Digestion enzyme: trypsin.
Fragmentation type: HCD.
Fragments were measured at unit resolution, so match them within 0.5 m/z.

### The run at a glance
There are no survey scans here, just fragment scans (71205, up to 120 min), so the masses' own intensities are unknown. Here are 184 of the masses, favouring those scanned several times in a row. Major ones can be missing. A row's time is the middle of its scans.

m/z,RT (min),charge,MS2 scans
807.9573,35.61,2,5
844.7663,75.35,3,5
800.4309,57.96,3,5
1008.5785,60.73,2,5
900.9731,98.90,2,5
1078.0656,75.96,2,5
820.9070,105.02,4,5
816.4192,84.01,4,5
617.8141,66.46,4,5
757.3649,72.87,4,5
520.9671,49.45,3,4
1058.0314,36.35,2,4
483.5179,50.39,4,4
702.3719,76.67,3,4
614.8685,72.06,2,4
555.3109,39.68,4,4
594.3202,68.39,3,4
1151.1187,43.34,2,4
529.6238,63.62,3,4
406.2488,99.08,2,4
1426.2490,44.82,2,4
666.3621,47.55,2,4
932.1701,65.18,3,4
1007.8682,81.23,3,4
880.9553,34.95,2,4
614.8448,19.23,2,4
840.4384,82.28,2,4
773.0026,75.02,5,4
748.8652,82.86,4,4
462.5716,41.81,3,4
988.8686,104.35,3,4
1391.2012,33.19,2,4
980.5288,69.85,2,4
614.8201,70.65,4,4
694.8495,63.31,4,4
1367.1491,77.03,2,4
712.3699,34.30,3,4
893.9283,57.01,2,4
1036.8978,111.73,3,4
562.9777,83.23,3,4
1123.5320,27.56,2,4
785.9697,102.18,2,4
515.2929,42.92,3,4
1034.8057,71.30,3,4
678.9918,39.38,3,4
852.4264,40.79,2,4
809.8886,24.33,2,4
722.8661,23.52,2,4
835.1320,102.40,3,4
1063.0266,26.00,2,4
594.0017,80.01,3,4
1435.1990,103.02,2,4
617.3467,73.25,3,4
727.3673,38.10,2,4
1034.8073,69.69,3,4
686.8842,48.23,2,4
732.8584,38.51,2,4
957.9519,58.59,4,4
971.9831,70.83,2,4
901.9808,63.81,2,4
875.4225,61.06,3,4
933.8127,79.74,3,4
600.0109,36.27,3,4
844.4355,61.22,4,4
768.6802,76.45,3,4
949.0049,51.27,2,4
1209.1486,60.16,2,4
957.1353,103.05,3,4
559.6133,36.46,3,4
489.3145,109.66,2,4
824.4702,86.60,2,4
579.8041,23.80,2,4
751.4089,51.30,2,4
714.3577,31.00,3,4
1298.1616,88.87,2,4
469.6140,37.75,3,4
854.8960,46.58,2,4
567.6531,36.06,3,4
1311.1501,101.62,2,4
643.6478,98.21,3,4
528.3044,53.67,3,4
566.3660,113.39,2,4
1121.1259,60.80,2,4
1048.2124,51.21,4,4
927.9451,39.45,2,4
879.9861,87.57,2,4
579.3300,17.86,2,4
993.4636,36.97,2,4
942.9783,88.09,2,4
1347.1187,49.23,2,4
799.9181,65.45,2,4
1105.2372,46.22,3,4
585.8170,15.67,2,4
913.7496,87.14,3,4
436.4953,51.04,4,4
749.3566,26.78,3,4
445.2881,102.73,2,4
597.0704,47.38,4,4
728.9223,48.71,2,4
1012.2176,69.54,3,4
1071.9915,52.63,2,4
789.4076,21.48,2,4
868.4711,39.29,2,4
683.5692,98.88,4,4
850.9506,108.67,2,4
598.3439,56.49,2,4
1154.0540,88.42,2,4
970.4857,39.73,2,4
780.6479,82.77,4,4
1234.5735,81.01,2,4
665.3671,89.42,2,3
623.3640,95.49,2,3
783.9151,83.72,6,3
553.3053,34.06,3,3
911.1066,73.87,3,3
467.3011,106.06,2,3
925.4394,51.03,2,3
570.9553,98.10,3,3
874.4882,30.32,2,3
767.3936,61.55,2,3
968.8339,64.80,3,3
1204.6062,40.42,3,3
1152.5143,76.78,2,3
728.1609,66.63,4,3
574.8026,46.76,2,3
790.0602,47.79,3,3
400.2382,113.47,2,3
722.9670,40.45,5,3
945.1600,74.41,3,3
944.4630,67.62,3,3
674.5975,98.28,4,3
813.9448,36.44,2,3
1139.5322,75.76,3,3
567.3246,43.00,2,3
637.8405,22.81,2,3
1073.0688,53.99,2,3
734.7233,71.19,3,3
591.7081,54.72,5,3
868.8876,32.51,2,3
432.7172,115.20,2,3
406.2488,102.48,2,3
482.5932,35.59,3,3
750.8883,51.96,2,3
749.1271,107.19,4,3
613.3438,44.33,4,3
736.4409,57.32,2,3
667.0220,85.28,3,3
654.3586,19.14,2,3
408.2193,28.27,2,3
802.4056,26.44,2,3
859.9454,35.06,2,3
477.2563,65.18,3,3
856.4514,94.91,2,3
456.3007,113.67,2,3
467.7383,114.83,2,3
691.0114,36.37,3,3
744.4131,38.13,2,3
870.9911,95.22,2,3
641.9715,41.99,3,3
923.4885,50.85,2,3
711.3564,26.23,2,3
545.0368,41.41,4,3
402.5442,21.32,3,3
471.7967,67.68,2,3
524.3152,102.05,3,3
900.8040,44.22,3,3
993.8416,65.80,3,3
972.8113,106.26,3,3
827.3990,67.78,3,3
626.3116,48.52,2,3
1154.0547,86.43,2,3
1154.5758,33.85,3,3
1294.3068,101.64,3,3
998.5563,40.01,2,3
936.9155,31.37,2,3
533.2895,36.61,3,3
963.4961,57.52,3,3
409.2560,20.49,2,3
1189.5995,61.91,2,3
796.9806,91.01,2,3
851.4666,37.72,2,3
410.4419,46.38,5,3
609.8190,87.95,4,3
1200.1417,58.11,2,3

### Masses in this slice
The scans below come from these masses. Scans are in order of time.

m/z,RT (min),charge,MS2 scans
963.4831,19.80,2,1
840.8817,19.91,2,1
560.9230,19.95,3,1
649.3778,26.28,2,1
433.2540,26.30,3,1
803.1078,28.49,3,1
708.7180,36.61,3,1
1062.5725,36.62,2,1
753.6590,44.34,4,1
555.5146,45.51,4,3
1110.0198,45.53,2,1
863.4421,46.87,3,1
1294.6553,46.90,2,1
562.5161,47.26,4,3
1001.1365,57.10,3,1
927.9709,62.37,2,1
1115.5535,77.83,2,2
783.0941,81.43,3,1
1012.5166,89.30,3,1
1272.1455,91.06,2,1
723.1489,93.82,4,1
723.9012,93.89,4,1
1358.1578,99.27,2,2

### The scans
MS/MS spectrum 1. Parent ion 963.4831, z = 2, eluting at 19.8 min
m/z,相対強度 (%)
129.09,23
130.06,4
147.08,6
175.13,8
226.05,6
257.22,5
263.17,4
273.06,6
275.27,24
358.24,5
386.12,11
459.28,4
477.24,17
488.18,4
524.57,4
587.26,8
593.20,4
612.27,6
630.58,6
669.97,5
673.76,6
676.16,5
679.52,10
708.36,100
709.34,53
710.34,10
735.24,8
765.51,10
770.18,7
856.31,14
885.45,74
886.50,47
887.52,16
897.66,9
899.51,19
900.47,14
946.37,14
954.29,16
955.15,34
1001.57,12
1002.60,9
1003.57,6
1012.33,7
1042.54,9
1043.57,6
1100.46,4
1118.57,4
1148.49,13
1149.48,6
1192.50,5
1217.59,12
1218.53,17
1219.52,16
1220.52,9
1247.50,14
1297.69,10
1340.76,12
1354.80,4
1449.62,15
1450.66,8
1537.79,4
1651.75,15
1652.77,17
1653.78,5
Annotated peaks: 147.08 y1 +K, 275.27 y2 +K, 477.24 y4 +SD, 273.06 b3 +ASN, 386.12 b4 +L, 1148.49 b10, 1449.62 b13 +VSD, 1651.75 b15 +SD, 129.09 y1-H2O, 257.22 y2-H2O, 459.28 y4-H2O, 358.24 a4, 735.24 a7, 1247.50 b11 or y11-NH3, 954.29 prec-H2O^2+, 1149.48 b10 iso1, 1450.66 b13 iso1, 1652.77 b15 iso1
Best hit: ASNLLYTRNDVSDSDKK
ID confidence: very likely, 90%

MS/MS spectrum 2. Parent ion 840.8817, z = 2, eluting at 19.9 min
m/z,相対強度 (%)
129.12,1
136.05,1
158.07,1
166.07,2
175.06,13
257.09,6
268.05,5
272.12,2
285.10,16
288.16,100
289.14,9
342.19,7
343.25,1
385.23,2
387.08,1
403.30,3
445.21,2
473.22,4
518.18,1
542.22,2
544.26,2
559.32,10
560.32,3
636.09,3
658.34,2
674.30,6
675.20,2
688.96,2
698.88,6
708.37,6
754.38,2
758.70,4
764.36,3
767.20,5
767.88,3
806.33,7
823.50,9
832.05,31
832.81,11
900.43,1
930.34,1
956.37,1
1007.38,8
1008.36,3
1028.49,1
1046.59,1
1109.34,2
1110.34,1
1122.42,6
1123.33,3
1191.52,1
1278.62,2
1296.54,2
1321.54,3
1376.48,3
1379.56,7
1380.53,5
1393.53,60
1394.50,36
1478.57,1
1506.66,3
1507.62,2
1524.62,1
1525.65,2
Annotated peaks: 175.06 y1 +R, 288.16 y2 +I, 403.30 y3 +D, 559.32 y4 +R, 674.30 y5 +D, 698.88 y11^2+, 285.10 b2 +FH, 342.19 b3 +G, 473.22 b4 +M, 636.09 b5 +Y, 764.36 b6 +Q, 1007.38 b8 +QD, 1122.42 b9 +D, 1278.62 b10 +R, 1393.53 b11 +D, 1506.66 b12 +I, 1321.54 y10-H2O, 1379.56 y11-NH3, 268.05 b2-NH3, 1376.48 b11-NH3, 257.09 a2, 445.21 a4, 832.05 prec-H2O^2+, 136.05 imm(Y), 560.32 y4 iso1, 675.20 y5 iso1, 1008.36 b8 iso1, 1123.33 b9 iso1, 1380.53 y11-NH3 iso1, 1394.50 b11 iso1, 1507.62 b12 iso1
Best hit: FHGMYQQDDRDIR
ID confidence: near certain, 99%

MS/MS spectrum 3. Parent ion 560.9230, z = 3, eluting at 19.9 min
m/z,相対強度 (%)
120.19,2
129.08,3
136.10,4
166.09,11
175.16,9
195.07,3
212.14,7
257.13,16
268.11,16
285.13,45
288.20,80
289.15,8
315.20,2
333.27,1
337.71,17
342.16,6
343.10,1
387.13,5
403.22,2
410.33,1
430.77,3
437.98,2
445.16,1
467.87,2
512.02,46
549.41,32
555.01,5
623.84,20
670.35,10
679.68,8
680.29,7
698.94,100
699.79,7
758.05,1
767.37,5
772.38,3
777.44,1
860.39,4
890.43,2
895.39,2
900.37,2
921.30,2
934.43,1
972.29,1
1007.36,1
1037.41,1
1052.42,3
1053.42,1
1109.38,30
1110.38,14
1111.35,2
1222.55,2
Same neutral mass as scan 2, at another charge and at about the same time. The peaks in common include that scan's b2, b3, b8, y1, y2 and y11^2+.
Annotated peaks: 175.16 y1 +R, 288.20 y2 +I, 337.71 y5^2+ +DRD, 670.35 y10^2+, 698.94 y11^2+ +G, 767.37 y12^2+ +H, 512.02 y12^3+, 285.13 b2 +FH, 342.16 b3 +G, 1007.36 b8, 772.38 y6-NH3, 900.37 y7-NH3, 268.11 b2-NH3, 257.13 a2, 555.01 prec-H2O^3+, 136.10 imm(Y)
Best hit: FHGMYQQDDRDIR
ID confidence: near certain, 99%

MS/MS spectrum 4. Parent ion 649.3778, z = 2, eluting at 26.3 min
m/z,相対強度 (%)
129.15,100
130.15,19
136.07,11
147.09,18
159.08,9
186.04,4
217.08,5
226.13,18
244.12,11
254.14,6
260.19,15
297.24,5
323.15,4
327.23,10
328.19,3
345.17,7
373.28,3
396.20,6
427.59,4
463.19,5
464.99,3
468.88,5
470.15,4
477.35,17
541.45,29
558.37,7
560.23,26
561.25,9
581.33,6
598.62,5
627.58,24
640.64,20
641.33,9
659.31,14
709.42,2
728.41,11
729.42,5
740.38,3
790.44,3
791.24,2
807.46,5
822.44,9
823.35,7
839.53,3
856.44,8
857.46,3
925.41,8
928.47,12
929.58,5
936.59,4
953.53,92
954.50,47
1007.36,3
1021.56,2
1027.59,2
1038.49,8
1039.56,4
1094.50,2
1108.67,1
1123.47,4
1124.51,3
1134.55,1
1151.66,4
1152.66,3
Annotated peaks: 147.09 y1 +K, 260.19 y2 +L, 373.28 y3 +L, 558.37 y5 +NA, 728.41 y7 +AV, 856.44 y8 +Q, 953.53 y9 +P, 477.35 y9^2+, 541.45 y10^2+ +K, 217.08 b2 +TD, 345.17 b3 +K, 641.33 b6 +PQA, 740.38 b7 +V, 925.41 b9 +NA, 1038.49 b10 +L, 1151.66 b11 +L, 129.15 y1-H2O, 839.53 y8-NH3, 936.59 y9-NH3, 327.23 b3-H2O, 1021.56 b10-NH3, 1134.55 b11-NH3, 640.64 prec-H2O^2+, 729.42 y7 iso1, 857.46 y8 iso1, 954.50 y9 iso1, 1039.56 b10 iso1, 1152.66 b11 iso1
Best hit: TDKPQAVNALLK
ID confidence: near certain, 99%

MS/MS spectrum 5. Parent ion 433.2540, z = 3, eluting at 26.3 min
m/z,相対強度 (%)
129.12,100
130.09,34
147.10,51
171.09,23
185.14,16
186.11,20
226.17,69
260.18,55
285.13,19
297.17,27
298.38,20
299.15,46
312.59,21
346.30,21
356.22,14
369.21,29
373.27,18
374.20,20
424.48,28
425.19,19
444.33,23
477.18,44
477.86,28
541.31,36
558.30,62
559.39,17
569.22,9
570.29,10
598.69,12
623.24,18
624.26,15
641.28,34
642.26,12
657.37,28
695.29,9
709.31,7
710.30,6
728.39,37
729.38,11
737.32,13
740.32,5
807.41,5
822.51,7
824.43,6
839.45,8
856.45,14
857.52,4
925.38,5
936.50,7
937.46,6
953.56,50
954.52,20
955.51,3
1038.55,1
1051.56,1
The same neutral mass as scan 4, at another charge and at about the same time. Shared peaks include that scan's y2, y3, y5, y7, y8, y9, y9^2+ and y10^2+.
Annotated peaks: 147.10 y1 +K, 260.18 y2 +L, 373.27 y3 +L, 444.33 y4 +A, 558.30 y5 +N, 657.37 y6 +V, 728.39 y7 +A, 856.45 y8 +Q, 953.56 y9 +P, 477.18 y9^2+, 541.31 y10^2+ +K, 598.69 y11^2+ +D, 570.29 b5, 641.28 b6 +A, 740.32 b7 +V, 925.38 b9 +NA, 1038.55 b10 +L, 129.12 y1-H2O, 839.45 y8-NH3, 936.50 y9-NH3, 425.19 b4-NH3, 312.59 b6-NH3^2+ or b6-H2O^2+, 356.22 y3-NH3 or y7-NH3^2+, 559.39 y5 iso1, 642.26 b6 iso1, 729.38 y7 iso1, 857.52 y8 iso1, 954.52 y9 iso1
Best hit: TDKPQAVNALLK
ID confidence: near certain, 99%

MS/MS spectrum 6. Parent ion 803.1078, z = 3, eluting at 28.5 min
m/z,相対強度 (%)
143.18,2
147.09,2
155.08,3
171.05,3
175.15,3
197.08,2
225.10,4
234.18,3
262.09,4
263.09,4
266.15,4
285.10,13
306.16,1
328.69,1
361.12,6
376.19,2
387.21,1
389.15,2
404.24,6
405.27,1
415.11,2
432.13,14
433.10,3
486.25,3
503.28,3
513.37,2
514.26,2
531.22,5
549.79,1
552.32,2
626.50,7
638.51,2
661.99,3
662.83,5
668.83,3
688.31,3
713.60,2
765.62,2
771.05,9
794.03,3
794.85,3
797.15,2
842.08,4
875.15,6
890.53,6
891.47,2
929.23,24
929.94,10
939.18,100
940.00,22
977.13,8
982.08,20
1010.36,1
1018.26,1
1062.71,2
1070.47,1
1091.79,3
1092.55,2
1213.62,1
Annotated peaks: 147.09 y1 +K, 842.08 y15^2+, 890.53 y16^2+ +P, 939.18 y17^2+ +P, 171.05 b2 +AV, 285.10 b3 +N, 432.13 b4 +F, 531.22 b5 +V, 929.94 y17-H2O^2+, 415.11 b4-NH3, 404.24 a4, 503.28 a5, 797.15 prec-H2O^3+, 433.10 b4 iso1
Best hit: AVNFVPPGANVQHQGQHLRPLK
ID confidence: near certain, 99%

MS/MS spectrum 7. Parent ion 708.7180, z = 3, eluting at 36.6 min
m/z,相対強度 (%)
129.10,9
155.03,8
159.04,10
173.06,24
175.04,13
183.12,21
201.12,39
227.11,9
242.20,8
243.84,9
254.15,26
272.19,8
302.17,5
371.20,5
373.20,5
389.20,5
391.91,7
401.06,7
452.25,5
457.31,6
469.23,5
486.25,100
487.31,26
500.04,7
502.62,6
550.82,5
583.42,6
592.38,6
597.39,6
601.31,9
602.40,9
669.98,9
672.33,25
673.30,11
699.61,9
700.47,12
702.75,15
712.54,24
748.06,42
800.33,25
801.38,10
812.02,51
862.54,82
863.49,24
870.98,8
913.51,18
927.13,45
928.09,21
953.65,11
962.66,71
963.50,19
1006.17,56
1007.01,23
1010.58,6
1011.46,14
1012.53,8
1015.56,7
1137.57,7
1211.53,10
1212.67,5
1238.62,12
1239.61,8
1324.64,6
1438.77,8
Annotated peaks: 175.04 y1 +R, 389.20 y3 +TL, 486.25 y4 +P, 243.84 y4^2+, 601.31 y5 +D, 672.33 y6 +A, 800.33 y7 +Q, 913.51 y8 +L, 457.31 y8^2+, 712.54 y13^2+, 748.06 y14^2+ +A, 812.02 y15^2+ +Q, 862.54 y16^2+ +T, 927.13 y17^2+ +E, 962.66 y18^2+ +A, 1006.17 y19^2+ +S, 201.12 b2 +LS, 272.19 b3 +A, 401.06 b4 +E, 1015.56 b10, 1211.53 b12 +PV, 1324.64 b13 +L, 371.20 y3-H2O, 469.23 y4-NH3, 953.65 y18-H2O^2+, 183.12 b2-H2O, 254.15 b3-H2O, 597.39 b12-H2O^2+, 173.06 a2, 373.20 a4, 702.75 prec-H2O^3+, 487.31 y4 iso1, 673.30 y6 iso1, 801.38 y7 iso1, 1212.67 b12 iso1
Best hit: LSAETQATRGPVLQADPTLR
ID confidence: near certain, 99%

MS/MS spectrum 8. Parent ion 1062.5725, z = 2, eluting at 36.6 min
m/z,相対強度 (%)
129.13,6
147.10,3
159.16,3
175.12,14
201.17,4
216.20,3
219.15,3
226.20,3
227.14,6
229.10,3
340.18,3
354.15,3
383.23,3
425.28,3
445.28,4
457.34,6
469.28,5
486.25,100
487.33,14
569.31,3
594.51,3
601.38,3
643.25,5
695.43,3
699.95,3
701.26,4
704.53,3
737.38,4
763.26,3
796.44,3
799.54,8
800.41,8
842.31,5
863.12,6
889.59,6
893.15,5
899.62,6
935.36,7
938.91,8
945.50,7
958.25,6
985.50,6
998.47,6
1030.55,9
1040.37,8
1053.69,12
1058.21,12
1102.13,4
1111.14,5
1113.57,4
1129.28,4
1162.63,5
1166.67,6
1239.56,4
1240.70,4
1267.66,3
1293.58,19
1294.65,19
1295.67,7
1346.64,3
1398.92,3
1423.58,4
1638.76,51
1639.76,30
Same neutral mass as scan 7, at another charge and at about the same time. Shared peaks include scan 7's b2, y1, y4, y5 and y7.
Annotated peaks: 175.12 y1 +R, 486.25 y4 +PTL, 601.38 y5 +D, 800.41 y7 +QA, 1166.67 y11, 201.17 b2 +LS, 701.26 b7, 1638.76 b16, 469.28 y4-NH3, 383.23 b4-H2O, 998.47 b10-NH3, 1053.69 prec-H2O^2+, 487.33 y4 iso1, 1639.76 b16 iso1
Best hit: LSAETQATRGPVLQADPTLR
ID confidence: very likely, 90%

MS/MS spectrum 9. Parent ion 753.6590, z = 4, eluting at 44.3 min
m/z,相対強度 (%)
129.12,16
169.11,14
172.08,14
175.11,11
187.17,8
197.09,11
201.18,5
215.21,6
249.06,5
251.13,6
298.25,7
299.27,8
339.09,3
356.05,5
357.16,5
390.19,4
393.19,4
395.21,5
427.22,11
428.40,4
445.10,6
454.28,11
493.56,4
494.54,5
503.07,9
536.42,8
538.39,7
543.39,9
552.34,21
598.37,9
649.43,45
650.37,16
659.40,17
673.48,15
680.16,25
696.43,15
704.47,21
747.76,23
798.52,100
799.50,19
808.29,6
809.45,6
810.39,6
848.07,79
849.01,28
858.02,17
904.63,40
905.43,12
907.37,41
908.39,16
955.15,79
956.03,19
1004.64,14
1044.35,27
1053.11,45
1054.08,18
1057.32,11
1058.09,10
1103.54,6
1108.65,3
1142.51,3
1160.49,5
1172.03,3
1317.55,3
Annotated peaks: 175.11 y1 +R, 598.37 y5, 798.52 y7 +SI, 649.43 y12^2+, 848.07 y16^2+, 904.63 y17^2+ +I, 955.15 y18^2+ +T, 1053.11 y20^2+ +PV, 390.19 b6^2+, 907.37 b7 +K, 454.28 b7^2+, 503.07 b8^2+ +P, 1103.54 b9 +V, 552.34 b9^2+, 1317.55 b11 +TI, 659.40 b11^2+, 858.02 b15^2+, 427.22 y3-NH3, 1044.35 y20-H2O^2+, 1004.64 y19^2+ or b8, 799.50 y7 iso1, 908.39 b7 iso1
Best hit: FMREQSKPVTIVGLQPEEGSSIPGIRR
ID confidence: near certain, 99%

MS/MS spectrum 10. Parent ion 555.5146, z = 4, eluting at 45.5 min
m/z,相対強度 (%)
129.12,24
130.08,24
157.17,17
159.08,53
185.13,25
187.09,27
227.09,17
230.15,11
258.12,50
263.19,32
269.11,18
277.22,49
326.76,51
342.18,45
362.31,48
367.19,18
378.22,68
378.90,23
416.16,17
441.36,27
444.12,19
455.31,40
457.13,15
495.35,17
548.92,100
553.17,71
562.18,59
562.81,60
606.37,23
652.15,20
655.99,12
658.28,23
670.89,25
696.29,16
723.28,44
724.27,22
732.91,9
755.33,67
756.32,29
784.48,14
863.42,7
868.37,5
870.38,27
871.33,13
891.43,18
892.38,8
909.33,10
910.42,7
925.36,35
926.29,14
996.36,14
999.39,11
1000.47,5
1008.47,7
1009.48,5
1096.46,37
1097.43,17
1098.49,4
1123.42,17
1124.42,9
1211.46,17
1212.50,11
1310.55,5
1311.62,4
Annotated peaks: 367.19 y3 +GYK, 495.35 y4 +K, 658.28 y5 +Y, 755.33 y6 +P, 378.22 y6^2+, 870.38 y7 +D, 999.39 y8 +E, 1096.46 y9 +P, 548.92 y9^2+, 1211.46 y10 +D, 606.37 y10^2+, 1310.55 y11 +V, 655.99 y11^2+, 784.48 y13^2+ +AW, 269.11 b2 +HM, 416.16 b3 +F, 553.17 b4 +H, 277.22 b4^2+, 652.15 b5 +V, 326.76 b5^2+, 723.28 b6 +A, 362.31 b6^2+, 909.33 b7 +W, 455.31 b7^2+, 1008.47 b8 +V, 1123.42 b9 +D, 562.18 b9^2+, 732.91 b12^2+ +PED, 129.12 y1-H2O, 130.08 y1-NH3, 891.43 b7-H2O, 159.08 imm(W), 724.27 b6 iso1, 756.32 y6 iso1, 871.33 y7 iso1, 892.38 b7-H2O iso1, 910.42 b7 iso1, 1000.47 y8 iso1, 1009.48 b8 iso1, 1097.43 y9 iso1, 1124.42 b9 iso1, 1212.50 y10 iso1, 1311.62 y11 iso1
Best hit: HMFHVAWVDPEDPYKGYK
ID confidence: near certain, 99%

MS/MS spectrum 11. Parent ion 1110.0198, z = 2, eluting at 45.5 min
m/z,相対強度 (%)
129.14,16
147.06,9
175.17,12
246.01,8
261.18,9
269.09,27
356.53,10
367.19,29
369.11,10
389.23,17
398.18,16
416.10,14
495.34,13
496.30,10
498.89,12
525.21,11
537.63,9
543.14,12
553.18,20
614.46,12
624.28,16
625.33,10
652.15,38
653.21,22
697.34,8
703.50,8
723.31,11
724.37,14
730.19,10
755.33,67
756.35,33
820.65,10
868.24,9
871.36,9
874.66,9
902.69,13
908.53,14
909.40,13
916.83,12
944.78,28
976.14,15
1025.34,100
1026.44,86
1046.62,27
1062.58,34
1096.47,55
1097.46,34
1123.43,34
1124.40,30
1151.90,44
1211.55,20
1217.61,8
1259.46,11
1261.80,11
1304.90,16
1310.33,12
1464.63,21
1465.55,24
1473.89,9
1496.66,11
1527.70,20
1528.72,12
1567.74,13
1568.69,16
The same neutral mass as scan 10, at another charge and at about the same time. The peaks in common include scan 10's b6, b7, b9, y3, y4, y6, y9 and y10.
Annotated peaks: 147.06 y1 +K, 367.19 y3 +GY, 495.34 y4 +K, 755.33 y6 +PY, 1096.47 y9 +PED, 1211.55 y10 +D, 1496.66 y12 +WV, 1567.74 y13 +A, 976.14 y16^2+ +FHV, 269.09 b2 +HM, 416.10 b3 +F, 553.18 b4 +H, 652.15 b5 +V, 723.31 b6 +A, 909.40 b7 +W, 1123.43 b9 +VD, 1464.63 b12 +PED, 129.14 y1-H2O, 398.18 b3-H2O, 525.21 a4, 624.28 a5, 653.21 b5 iso1, 756.35 y6 iso1, 1097.46 y9 iso1, 1124.40 b9 iso1, 1465.55 b12 iso1, 1568.69 y13 iso1
Best hit: HMFHVAWVDPEDPYKGYK
ID confidence: near certain, 99%

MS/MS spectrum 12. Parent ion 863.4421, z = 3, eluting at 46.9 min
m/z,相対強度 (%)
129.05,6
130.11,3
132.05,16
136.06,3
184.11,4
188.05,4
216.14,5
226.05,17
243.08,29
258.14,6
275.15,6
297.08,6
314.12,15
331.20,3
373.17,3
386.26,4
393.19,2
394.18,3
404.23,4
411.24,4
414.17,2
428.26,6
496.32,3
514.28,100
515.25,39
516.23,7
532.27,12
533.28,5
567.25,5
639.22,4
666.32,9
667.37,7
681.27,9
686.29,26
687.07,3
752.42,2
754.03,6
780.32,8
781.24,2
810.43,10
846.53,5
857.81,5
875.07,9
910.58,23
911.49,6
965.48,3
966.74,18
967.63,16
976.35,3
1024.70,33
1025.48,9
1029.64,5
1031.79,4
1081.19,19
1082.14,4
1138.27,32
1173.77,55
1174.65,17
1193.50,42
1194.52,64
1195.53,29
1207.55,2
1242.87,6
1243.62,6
Annotated peaks: 275.15 y2 +QK, 404.23 y3 +E, 567.25 y4 +Y, 681.27 y5 +N, 780.32 y6 +V, 754.03 y12^2+, 810.43 y13^2+ +I, 875.07 y14^2+ +E, 910.58 y15^2+ +A, 1024.70 y17^2+ +DI, 1081.19 y18^2+ +L, 1138.27 y19^2+ +N, 1173.77 y20^2+ +A, 243.08 b2 +NQ, 314.12 b3 +A, 428.26 b4 +N, 129.05 y1-H2O, 258.14 y2-NH3, 386.26 y3-H2O, 226.05 b2-NH3, 297.08 b3-NH3, 411.24 b4-NH3, 639.22 b6-NH3, 752.42 b7-NH3, 846.53 b15-H2O^2+, 136.06 imm(Y), 781.24 y6 iso1
Best hit: NQANLDIAEIRQQQSVVNYEQK
ID confidence: very likely, 85%
Other possibilities: NQANLDLAEIRQQQSVVNYEQK (long shot, 10%)
These differ only by I and L, which have the same mass.

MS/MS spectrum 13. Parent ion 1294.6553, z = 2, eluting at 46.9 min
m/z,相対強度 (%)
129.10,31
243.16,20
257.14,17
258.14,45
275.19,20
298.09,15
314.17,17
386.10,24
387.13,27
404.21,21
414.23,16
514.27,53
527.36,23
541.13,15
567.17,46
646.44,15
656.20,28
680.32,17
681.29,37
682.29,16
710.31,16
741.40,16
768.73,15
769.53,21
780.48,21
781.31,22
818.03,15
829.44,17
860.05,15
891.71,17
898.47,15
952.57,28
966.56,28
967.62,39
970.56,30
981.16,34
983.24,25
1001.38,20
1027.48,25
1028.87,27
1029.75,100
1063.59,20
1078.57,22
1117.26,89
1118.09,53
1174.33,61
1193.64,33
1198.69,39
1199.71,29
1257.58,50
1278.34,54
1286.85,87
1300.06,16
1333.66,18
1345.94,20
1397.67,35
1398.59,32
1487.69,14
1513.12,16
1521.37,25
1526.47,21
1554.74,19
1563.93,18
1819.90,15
The same neutral mass as scan 12, in a different charge state and at about the same time. Shared peaks include that scan's b2, b3, y2, y3, y4, y5 and y6.
Annotated peaks: 275.19 y2 +QK, 404.21 y3 +E, 567.17 y4 +Y, 681.29 y5 +N, 780.48 y6 +V, 966.56 y8 +SV, 1819.90 y15, 243.16 b2 +NQ, 314.17 b3 +A, 541.13 b5 +NL, 656.20 b6 +D, 769.53 b7 +I, 129.10 y1-H2O, 257.14 y2-H2O, 258.14 y2-NH3, 386.10 y3-H2O, 387.13 y3-NH3, 1333.66 y11-NH3, 952.57 b9-NH3, 741.40 a7, 682.29 y5 iso1
Best hit: NQANLDIAEIRQQQSVVNYEQK
ID confidence: very likely, 85%
Other possibilities: NQANLDLAEIRQQQSVVNYEQK (long shot, 10%)
These differ only by I and L, which have the same mass.

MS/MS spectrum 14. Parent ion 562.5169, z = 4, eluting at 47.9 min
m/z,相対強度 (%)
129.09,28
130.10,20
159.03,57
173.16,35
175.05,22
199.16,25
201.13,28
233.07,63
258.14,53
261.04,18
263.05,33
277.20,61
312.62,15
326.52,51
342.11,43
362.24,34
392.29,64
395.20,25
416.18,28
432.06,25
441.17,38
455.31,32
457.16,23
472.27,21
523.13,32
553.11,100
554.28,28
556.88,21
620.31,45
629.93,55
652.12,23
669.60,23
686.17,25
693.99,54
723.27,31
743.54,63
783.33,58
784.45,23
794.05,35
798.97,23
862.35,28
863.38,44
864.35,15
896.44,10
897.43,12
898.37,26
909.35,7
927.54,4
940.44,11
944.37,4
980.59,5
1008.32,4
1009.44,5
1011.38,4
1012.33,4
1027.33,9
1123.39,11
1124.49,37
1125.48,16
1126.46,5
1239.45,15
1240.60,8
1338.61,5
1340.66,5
Annotated peaks: 523.13 y4, 686.17 y5 +Y, 783.33 y6 +P, 392.29 y6^2+, 898.37 y7 +D, 1027.33 y8 +E, 1124.49 y9 +P, 1239.45 y10 +D, 620.31 y10^2+, 1338.61 y11 +V, 669.60 y11^2+, 416.18 b3 +HMF, 553.11 b4 +H, 277.20 b4^2+, 652.12 b5 +V, 326.52 b5^2+, 723.27 b6 +A, 362.24 b6^2+, 909.35 b7 +W, 455.31 b7^2+, 1008.32 b8 +V, 1123.39 b9 +D, 863.38 b14^2+, 129.09 y1-H2O, 1009.44 y8-H2O, 159.03 imm(W), 554.28 b4 iso1, 784.45 y6 iso1, 1125.48 y9 iso1, 1240.60 y10 iso1
Best hit: HMFHVAWVDPEDPYK[Formyl]GYK
ID confidence: long shot, 35%
Other possibilities: something unlisted (likely, 65%)

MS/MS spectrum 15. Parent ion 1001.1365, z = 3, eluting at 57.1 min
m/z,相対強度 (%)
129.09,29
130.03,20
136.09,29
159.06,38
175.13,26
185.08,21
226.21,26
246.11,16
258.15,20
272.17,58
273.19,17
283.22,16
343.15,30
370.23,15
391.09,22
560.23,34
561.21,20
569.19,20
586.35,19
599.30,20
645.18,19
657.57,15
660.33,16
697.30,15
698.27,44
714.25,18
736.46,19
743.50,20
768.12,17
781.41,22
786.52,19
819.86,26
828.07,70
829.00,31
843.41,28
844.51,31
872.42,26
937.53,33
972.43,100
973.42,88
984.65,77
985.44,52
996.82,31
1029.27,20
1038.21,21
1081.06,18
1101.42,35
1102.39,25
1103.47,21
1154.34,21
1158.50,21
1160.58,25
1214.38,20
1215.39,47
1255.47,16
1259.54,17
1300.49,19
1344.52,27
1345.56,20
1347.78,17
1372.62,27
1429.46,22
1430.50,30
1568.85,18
Annotated peaks: 175.13 y1 +R, 272.17 y2 +P, 343.15 y3 +A, 586.35 y5 +NE, 714.25 y6 +Q, 843.41 y7 +E, 972.43 y8 +E, 1101.42 y9 +E, 1372.62 y12 +SAL, 828.07 y15^2+ +PQG, 258.15 b2 +KE, 599.30 b5 +EVL, 698.27 b6 +V, 1158.50 b10, 1344.52 b11 +W, 569.19 y5-NH3, 697.30 y6-NH3, 370.23 b3-NH3, 781.41 b7-H2O, 159.06 imm(W), 1102.39 y9 iso1, 1345.56 b11 iso1
Best hit: KEEVLVTEDDWPQGSALEEEQNEAPR as its M+3 isotope
ID confidence: near certain, 98%

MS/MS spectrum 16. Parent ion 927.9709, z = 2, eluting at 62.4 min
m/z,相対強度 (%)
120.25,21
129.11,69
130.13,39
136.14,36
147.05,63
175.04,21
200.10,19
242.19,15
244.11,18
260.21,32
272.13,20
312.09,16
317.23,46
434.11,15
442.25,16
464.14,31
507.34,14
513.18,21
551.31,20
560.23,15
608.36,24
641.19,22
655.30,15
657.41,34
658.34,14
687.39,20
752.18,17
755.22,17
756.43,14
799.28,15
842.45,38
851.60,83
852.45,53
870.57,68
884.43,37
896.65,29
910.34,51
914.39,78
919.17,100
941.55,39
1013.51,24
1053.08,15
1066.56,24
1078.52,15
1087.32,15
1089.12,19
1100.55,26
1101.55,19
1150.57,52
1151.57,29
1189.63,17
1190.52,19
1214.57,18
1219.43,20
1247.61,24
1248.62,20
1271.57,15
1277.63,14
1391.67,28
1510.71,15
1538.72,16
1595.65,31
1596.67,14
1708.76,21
Annotated peaks: 147.05 y1 +K, 260.21 y2 +L, 317.23 y3 +G, 464.14 y4 +F, 551.31 y5 +S, 608.36 y6 +G, 842.45 y8 +SF, 941.55 y9 +V, 1214.57 y12 +GTD, 870.57 y17^2+, 272.13 b2 +N[Deamidated]R, 442.25 b4 +GL, 513.18 b5 +A, 799.28 b8 +QGT, 914.39 b9 +D, 1013.51 b10 +V, 507.34 b10^2+, 1100.55 b11 +S, 1247.61 b12 +F, 1391.67 b14 +GS, 1538.72 b15 +F, 1595.65 b16 +G, 1708.76 b17 +L, 129.11 y1-H2O, 242.19 y2-H2O, 312.09 b3-NH3, 244.11 a2, 1510.71 a15, 919.17 prec-H2O^2+, 120.25 imm(F), 1101.55 b11 iso1, 1248.62 b12 iso1, 1596.67 b16 iso1
Best hit: N[Deamidated]RGLAQGTDVSFGSFGLK
ID confidence: near certain, 99%

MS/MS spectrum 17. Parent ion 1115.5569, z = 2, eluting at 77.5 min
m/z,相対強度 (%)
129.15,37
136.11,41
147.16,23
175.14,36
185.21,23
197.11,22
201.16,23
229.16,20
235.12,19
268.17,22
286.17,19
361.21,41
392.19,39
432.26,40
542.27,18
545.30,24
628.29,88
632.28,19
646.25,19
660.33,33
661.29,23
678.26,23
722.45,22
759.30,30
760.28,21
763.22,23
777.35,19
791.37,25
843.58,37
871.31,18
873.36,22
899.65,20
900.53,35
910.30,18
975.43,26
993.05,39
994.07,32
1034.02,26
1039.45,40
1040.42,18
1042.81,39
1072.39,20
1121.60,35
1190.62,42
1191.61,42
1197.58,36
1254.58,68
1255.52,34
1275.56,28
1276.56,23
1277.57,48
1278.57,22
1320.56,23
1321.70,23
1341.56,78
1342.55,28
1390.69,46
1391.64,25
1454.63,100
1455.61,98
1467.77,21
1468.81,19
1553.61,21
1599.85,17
Annotated peaks: 147.16 y1 +K, 432.26 y3 +WV, 545.30 y4 +L, 1320.56 y11, 1467.77 y12 +F, 632.28 b5, 763.22 b6 +M, 910.30 b7 +F, 1039.45 b8 +E, 722.45 b12^2+, 843.58 b14^2+ +LE, 993.05 b16^2+ +LW, 129.15 y1-H2O, 229.16 y2-NH3, 1040.42 b8 iso1, 1321.70 y11 iso1, 1468.81 y12 iso1
Best hit: KDMQEMFEAPVHLELWVK
ID confidence: near certain, 99%

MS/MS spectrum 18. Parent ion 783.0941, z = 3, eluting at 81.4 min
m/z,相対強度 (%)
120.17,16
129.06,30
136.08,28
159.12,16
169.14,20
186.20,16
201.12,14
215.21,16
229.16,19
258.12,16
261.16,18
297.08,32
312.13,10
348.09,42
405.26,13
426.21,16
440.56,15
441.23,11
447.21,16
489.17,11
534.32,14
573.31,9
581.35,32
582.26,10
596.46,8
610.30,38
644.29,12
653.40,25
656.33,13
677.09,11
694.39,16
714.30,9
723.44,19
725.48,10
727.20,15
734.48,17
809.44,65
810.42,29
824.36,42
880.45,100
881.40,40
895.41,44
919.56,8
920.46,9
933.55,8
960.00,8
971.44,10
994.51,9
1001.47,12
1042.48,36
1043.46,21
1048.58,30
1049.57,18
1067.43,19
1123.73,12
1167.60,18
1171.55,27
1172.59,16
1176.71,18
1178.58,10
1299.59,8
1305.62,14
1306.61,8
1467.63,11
Annotated peaks: 261.16 y3 +GGK, 348.09 y4 +S, 447.21 y5 +V, 610.30 y6 +Y, 723.44 y7 +I, 824.36 y8 +T, 895.41 y9 +A, 1042.48 y10 +F, 1171.55 y11 +E, 1299.59 y12 +Q, 1467.63 y14 +PA, 734.48 y14^2+, 581.35 b5, 694.39 b6 +I, 809.44 b7 +D, 405.26 b7^2+, 880.45 b8 +A, 441.23 b8^2+, 489.17 b9^2+ +P, 1048.58 b10 +A, 1176.71 b11 +Q, 1305.62 b12 +E, 653.40 b12^2+, 727.20 b13^2+ +F, 725.48 y14-H2O^2+, 644.29 b12-H2O^2+, 129.06 a1 or y1-H2O, 120.17 imm(F), 136.08 imm(Y), 582.26 b5 iso1, 810.42 b7 iso1, 881.40 b8 iso1, 1043.46 y10 iso1, 1049.57 b10 iso1, 1172.59 y11 iso1, 1306.61 b12 iso1
Best hit: RLPTIIDAPAQEFATIYVSGGK
ID confidence: near certain, 99%

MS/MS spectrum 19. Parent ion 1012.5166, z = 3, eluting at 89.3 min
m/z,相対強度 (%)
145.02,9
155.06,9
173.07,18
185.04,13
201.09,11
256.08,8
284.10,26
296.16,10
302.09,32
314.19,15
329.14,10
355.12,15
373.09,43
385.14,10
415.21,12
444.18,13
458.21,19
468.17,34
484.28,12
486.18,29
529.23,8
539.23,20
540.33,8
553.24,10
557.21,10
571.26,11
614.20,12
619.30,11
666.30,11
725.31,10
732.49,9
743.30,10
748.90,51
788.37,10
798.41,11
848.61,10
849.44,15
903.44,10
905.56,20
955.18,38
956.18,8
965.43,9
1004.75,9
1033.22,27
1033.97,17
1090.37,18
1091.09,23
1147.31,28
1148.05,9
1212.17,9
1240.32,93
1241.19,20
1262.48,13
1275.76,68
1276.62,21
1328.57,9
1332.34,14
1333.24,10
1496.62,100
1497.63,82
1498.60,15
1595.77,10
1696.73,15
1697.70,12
Annotated peaks: 788.37 y7, 903.44 y8 +D, 1328.57 y11 +YFD, 1496.62 y13 +PA, 748.90 y13^2+, 1595.77 y14 +V, 798.41 y14^2+, 1696.73 y15 +T, 905.56 y16^2+ +I, 955.18 y17^2+ +V, 1004.75 y18^2+ +V, 1033.22 y19^2+ +G, 1090.37 y20^2+ +D, 1147.31 y21^2+ +L, 1240.32 y23^2+ +GE, 1275.76 y24^2+ +A, 1332.34 y25^2+ +L, 173.07 b2 +AT, 302.09 b3 +E, 373.09 b4 +A, 486.18 b5 +L, 557.21 b6 +A, 614.20 b7 +G, 743.30 b8 +E, 415.21 y4-H2O, 571.26 y5-H2O, 155.06 b2-H2O, 284.10 b3-H2O, 355.12 b4-H2O, 468.17 b5-H2O, 539.23 b6-H2O, 725.31 b8-H2O, 145.02 a2, 458.21 a5, 529.23 a6, 540.33 b6-H2O iso1, 1497.63 y13 iso1, 1697.70 y15 iso1
Best hit: ATEALAGELDGVVITVPAYFDDAQRQGTK
ID confidence: near certain, 99%

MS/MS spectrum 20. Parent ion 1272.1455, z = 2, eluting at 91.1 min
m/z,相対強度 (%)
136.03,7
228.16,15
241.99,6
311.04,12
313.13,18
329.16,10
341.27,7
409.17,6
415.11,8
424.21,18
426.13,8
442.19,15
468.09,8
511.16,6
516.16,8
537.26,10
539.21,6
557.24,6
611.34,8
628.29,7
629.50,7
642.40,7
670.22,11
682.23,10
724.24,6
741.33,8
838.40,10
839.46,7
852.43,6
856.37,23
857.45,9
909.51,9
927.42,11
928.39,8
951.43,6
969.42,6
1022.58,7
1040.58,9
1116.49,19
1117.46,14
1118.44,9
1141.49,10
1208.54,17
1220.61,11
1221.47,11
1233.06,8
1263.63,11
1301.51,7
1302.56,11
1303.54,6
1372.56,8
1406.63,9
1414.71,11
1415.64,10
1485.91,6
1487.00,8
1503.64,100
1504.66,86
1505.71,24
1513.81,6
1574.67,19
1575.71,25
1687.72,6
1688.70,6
Annotated peaks: 1220.61 y10, 1406.63 y12 +GE, 1503.64 y13 +P, 1574.67 y14 +A, 1687.72 y15 +L, 228.16 b3 +IGG, 341.27 b4 +I, 442.19 b5 +T, 670.22 b7 +LD, 741.33 b8 +A, 856.37 b9 +D, 969.42 b10 +L, 1040.58 b11 +A, 424.21 b5-H2O, 537.26 b6-H2O, 838.40 b9-H2O, 951.43 b10-H2O, 1022.58 b11-H2O, 313.13 a4, 642.40 a7, 136.03 imm(Y), 839.46 b9-H2O iso1, 857.45 b9 iso1, 1504.66 y13 iso1, 1688.70 y15 iso1
Best hit: IGGITLDADLAPGEYRPLTEEEIA
ID confidence: near certain, 99%

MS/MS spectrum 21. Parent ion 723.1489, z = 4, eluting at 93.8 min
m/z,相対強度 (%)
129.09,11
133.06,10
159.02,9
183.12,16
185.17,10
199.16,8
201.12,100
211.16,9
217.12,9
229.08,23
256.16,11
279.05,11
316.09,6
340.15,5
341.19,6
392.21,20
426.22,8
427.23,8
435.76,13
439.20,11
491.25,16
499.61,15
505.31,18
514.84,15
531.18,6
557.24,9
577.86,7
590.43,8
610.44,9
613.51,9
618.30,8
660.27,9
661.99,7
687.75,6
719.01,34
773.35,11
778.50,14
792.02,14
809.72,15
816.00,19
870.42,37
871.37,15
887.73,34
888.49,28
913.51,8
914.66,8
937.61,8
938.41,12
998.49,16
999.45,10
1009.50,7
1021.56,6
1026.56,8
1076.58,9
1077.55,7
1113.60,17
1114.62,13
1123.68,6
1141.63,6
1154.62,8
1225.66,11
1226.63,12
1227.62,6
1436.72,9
Annotated peaks: 531.18 y4, 660.27 y5 +E, 773.35 y6 +L, 870.42 y7 +P, 435.76 y7^2+, 998.49 y8 +Q, 1113.60 y9 +D, 557.24 y9^2+, 1226.63 y10 +I, 1436.72 y12 +PL, 1009.50 y17^2+, 816.00 y21^3+, 887.73 y23^3+ +SE, 229.08 b2 +DL, 316.09 b3 +S, 514.84 b9^2+, 1141.63 b10 +L, 129.09 y1-H2O, 211.16 b2-H2O, 937.61 b17-H2O^2+, 201.12 a2, 871.37 y7 iso1, 999.45 y8 iso1, 1114.62 y9 iso1
Best hit: DLSEAQVERLLQAPLIDQPLELRDK
ID confidence: near certain, 99%

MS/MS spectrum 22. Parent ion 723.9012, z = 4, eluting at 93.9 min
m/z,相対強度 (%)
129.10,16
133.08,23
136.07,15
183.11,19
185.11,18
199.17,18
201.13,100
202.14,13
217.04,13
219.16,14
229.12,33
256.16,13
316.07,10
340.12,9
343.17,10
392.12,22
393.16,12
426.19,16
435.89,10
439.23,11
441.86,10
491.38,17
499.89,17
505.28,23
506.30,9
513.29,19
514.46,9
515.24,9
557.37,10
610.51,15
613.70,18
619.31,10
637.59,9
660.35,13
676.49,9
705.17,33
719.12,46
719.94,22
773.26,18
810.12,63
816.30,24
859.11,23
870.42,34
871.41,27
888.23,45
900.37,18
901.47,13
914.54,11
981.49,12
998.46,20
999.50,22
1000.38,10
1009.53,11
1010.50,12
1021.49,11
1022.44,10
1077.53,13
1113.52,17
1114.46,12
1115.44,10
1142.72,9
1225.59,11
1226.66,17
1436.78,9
Annotated peaks: 660.35 y5, 773.26 y6 +L, 870.42 y7 +P, 435.89 y7^2+, 998.46 y8 +Q, 499.89 y8^2+, 1113.52 y9 +D, 557.37 y9^2+, 1226.66 y10 +I, 1436.78 y12 +PL, 719.12 y12^2+, 1009.53 y17^2+, 229.12 b2 +DL, 316.07 b3 +S, 129.10 y1-H2O, 513.29 y4-H2O, 981.49 y8-NH3, 201.13 a2, 1010.50 b18^2+ or b9-H2O, 1114.46 y9 iso1
Best hit: DLSEAQVERLLQAPLIDQPLELRDK as its M+3 isotope
ID confidence: near certain, 98%

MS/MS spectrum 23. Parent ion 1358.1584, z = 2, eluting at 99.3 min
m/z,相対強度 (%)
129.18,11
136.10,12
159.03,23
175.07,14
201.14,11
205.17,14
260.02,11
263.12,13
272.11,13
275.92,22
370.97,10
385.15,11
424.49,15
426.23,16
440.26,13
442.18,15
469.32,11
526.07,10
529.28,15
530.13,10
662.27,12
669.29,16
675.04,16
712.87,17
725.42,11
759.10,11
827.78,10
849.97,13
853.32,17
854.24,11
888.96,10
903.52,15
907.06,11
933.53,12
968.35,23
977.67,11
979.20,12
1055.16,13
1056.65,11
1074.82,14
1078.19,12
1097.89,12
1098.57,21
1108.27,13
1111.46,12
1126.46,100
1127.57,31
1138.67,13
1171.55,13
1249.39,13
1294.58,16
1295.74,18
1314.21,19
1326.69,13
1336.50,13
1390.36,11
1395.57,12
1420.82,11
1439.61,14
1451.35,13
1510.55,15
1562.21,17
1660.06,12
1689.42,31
Annotated peaks: 205.17 y1 +W, 275.92 y2 +A, 662.27 y5 +WTV, 903.52 y8 +ALG, 263.12 b2 +YV, 853.32 b7, 968.35 b8 +D, 1126.46 b10 +SA, 1294.58 b12 +PA, 1395.57 b13 +T, 1510.55 b14 +D, 907.06 b18^2+, 1108.27 b10-H2O, 1098.57 a10, 159.03 imm(W), 854.24 b7 iso1, 1127.57 b10 iso1
Best hit: YVLTGRYDSAPATDGSGTALGWTVAW
ID confidence: near certain, 99%

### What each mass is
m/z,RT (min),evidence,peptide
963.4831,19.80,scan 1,ASNLLYTRNDVSDSDKK
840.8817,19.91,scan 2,FHGMYQQDDRDIR
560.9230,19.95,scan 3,FHGMYQQDDRDIR
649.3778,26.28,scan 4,TDKPQAVNALLK
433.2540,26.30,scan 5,TDKPQAVNALLK
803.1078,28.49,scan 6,AVNFVPPGANVQHQGQHLRPLK
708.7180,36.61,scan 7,LSAETQATRGPVLQADPTLR
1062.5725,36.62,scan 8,LSAETQATRGPVLQADPTLR
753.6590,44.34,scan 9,FMREQSKPVTIVGLQPEEGSSIPGIRR
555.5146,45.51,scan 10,HMFHVAWVDPEDPYKGYK
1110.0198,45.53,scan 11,HMFHVAWVDPEDPYKGYK
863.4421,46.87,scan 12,NQANLDIAEIRQQQSVVNYEQK
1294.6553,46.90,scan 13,NQANLDIAEIRQQQSVVNYEQK
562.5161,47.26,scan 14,HMFHVAWVDPEDPYK[Formyl]GYK (only a guess)
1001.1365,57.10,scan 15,KEEVLVTEDDWPQGSALEEEQNEAPR as its M+3 isotope
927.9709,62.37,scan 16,N[Deamidated]RGLAQGTDVSFGSFGLK
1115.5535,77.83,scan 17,KDMQEMFEAPVHLELWVK
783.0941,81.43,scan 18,RLPTIIDAPAQEFATIYVSGGK
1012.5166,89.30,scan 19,ATEALAGELDGVVITVPAYFDDAQRQGTK
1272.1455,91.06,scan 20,IGGITLDADLAPGEYRPLTEEEIA
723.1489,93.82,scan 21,DLSEAQVERLLQAPLIDQPLELRDK
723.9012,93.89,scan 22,DLSEAQVERLLQAPLIDQPLELRDK as its M+3 isotope
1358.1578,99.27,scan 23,YVLTGRYDSAPATDGSGTALGWTVAW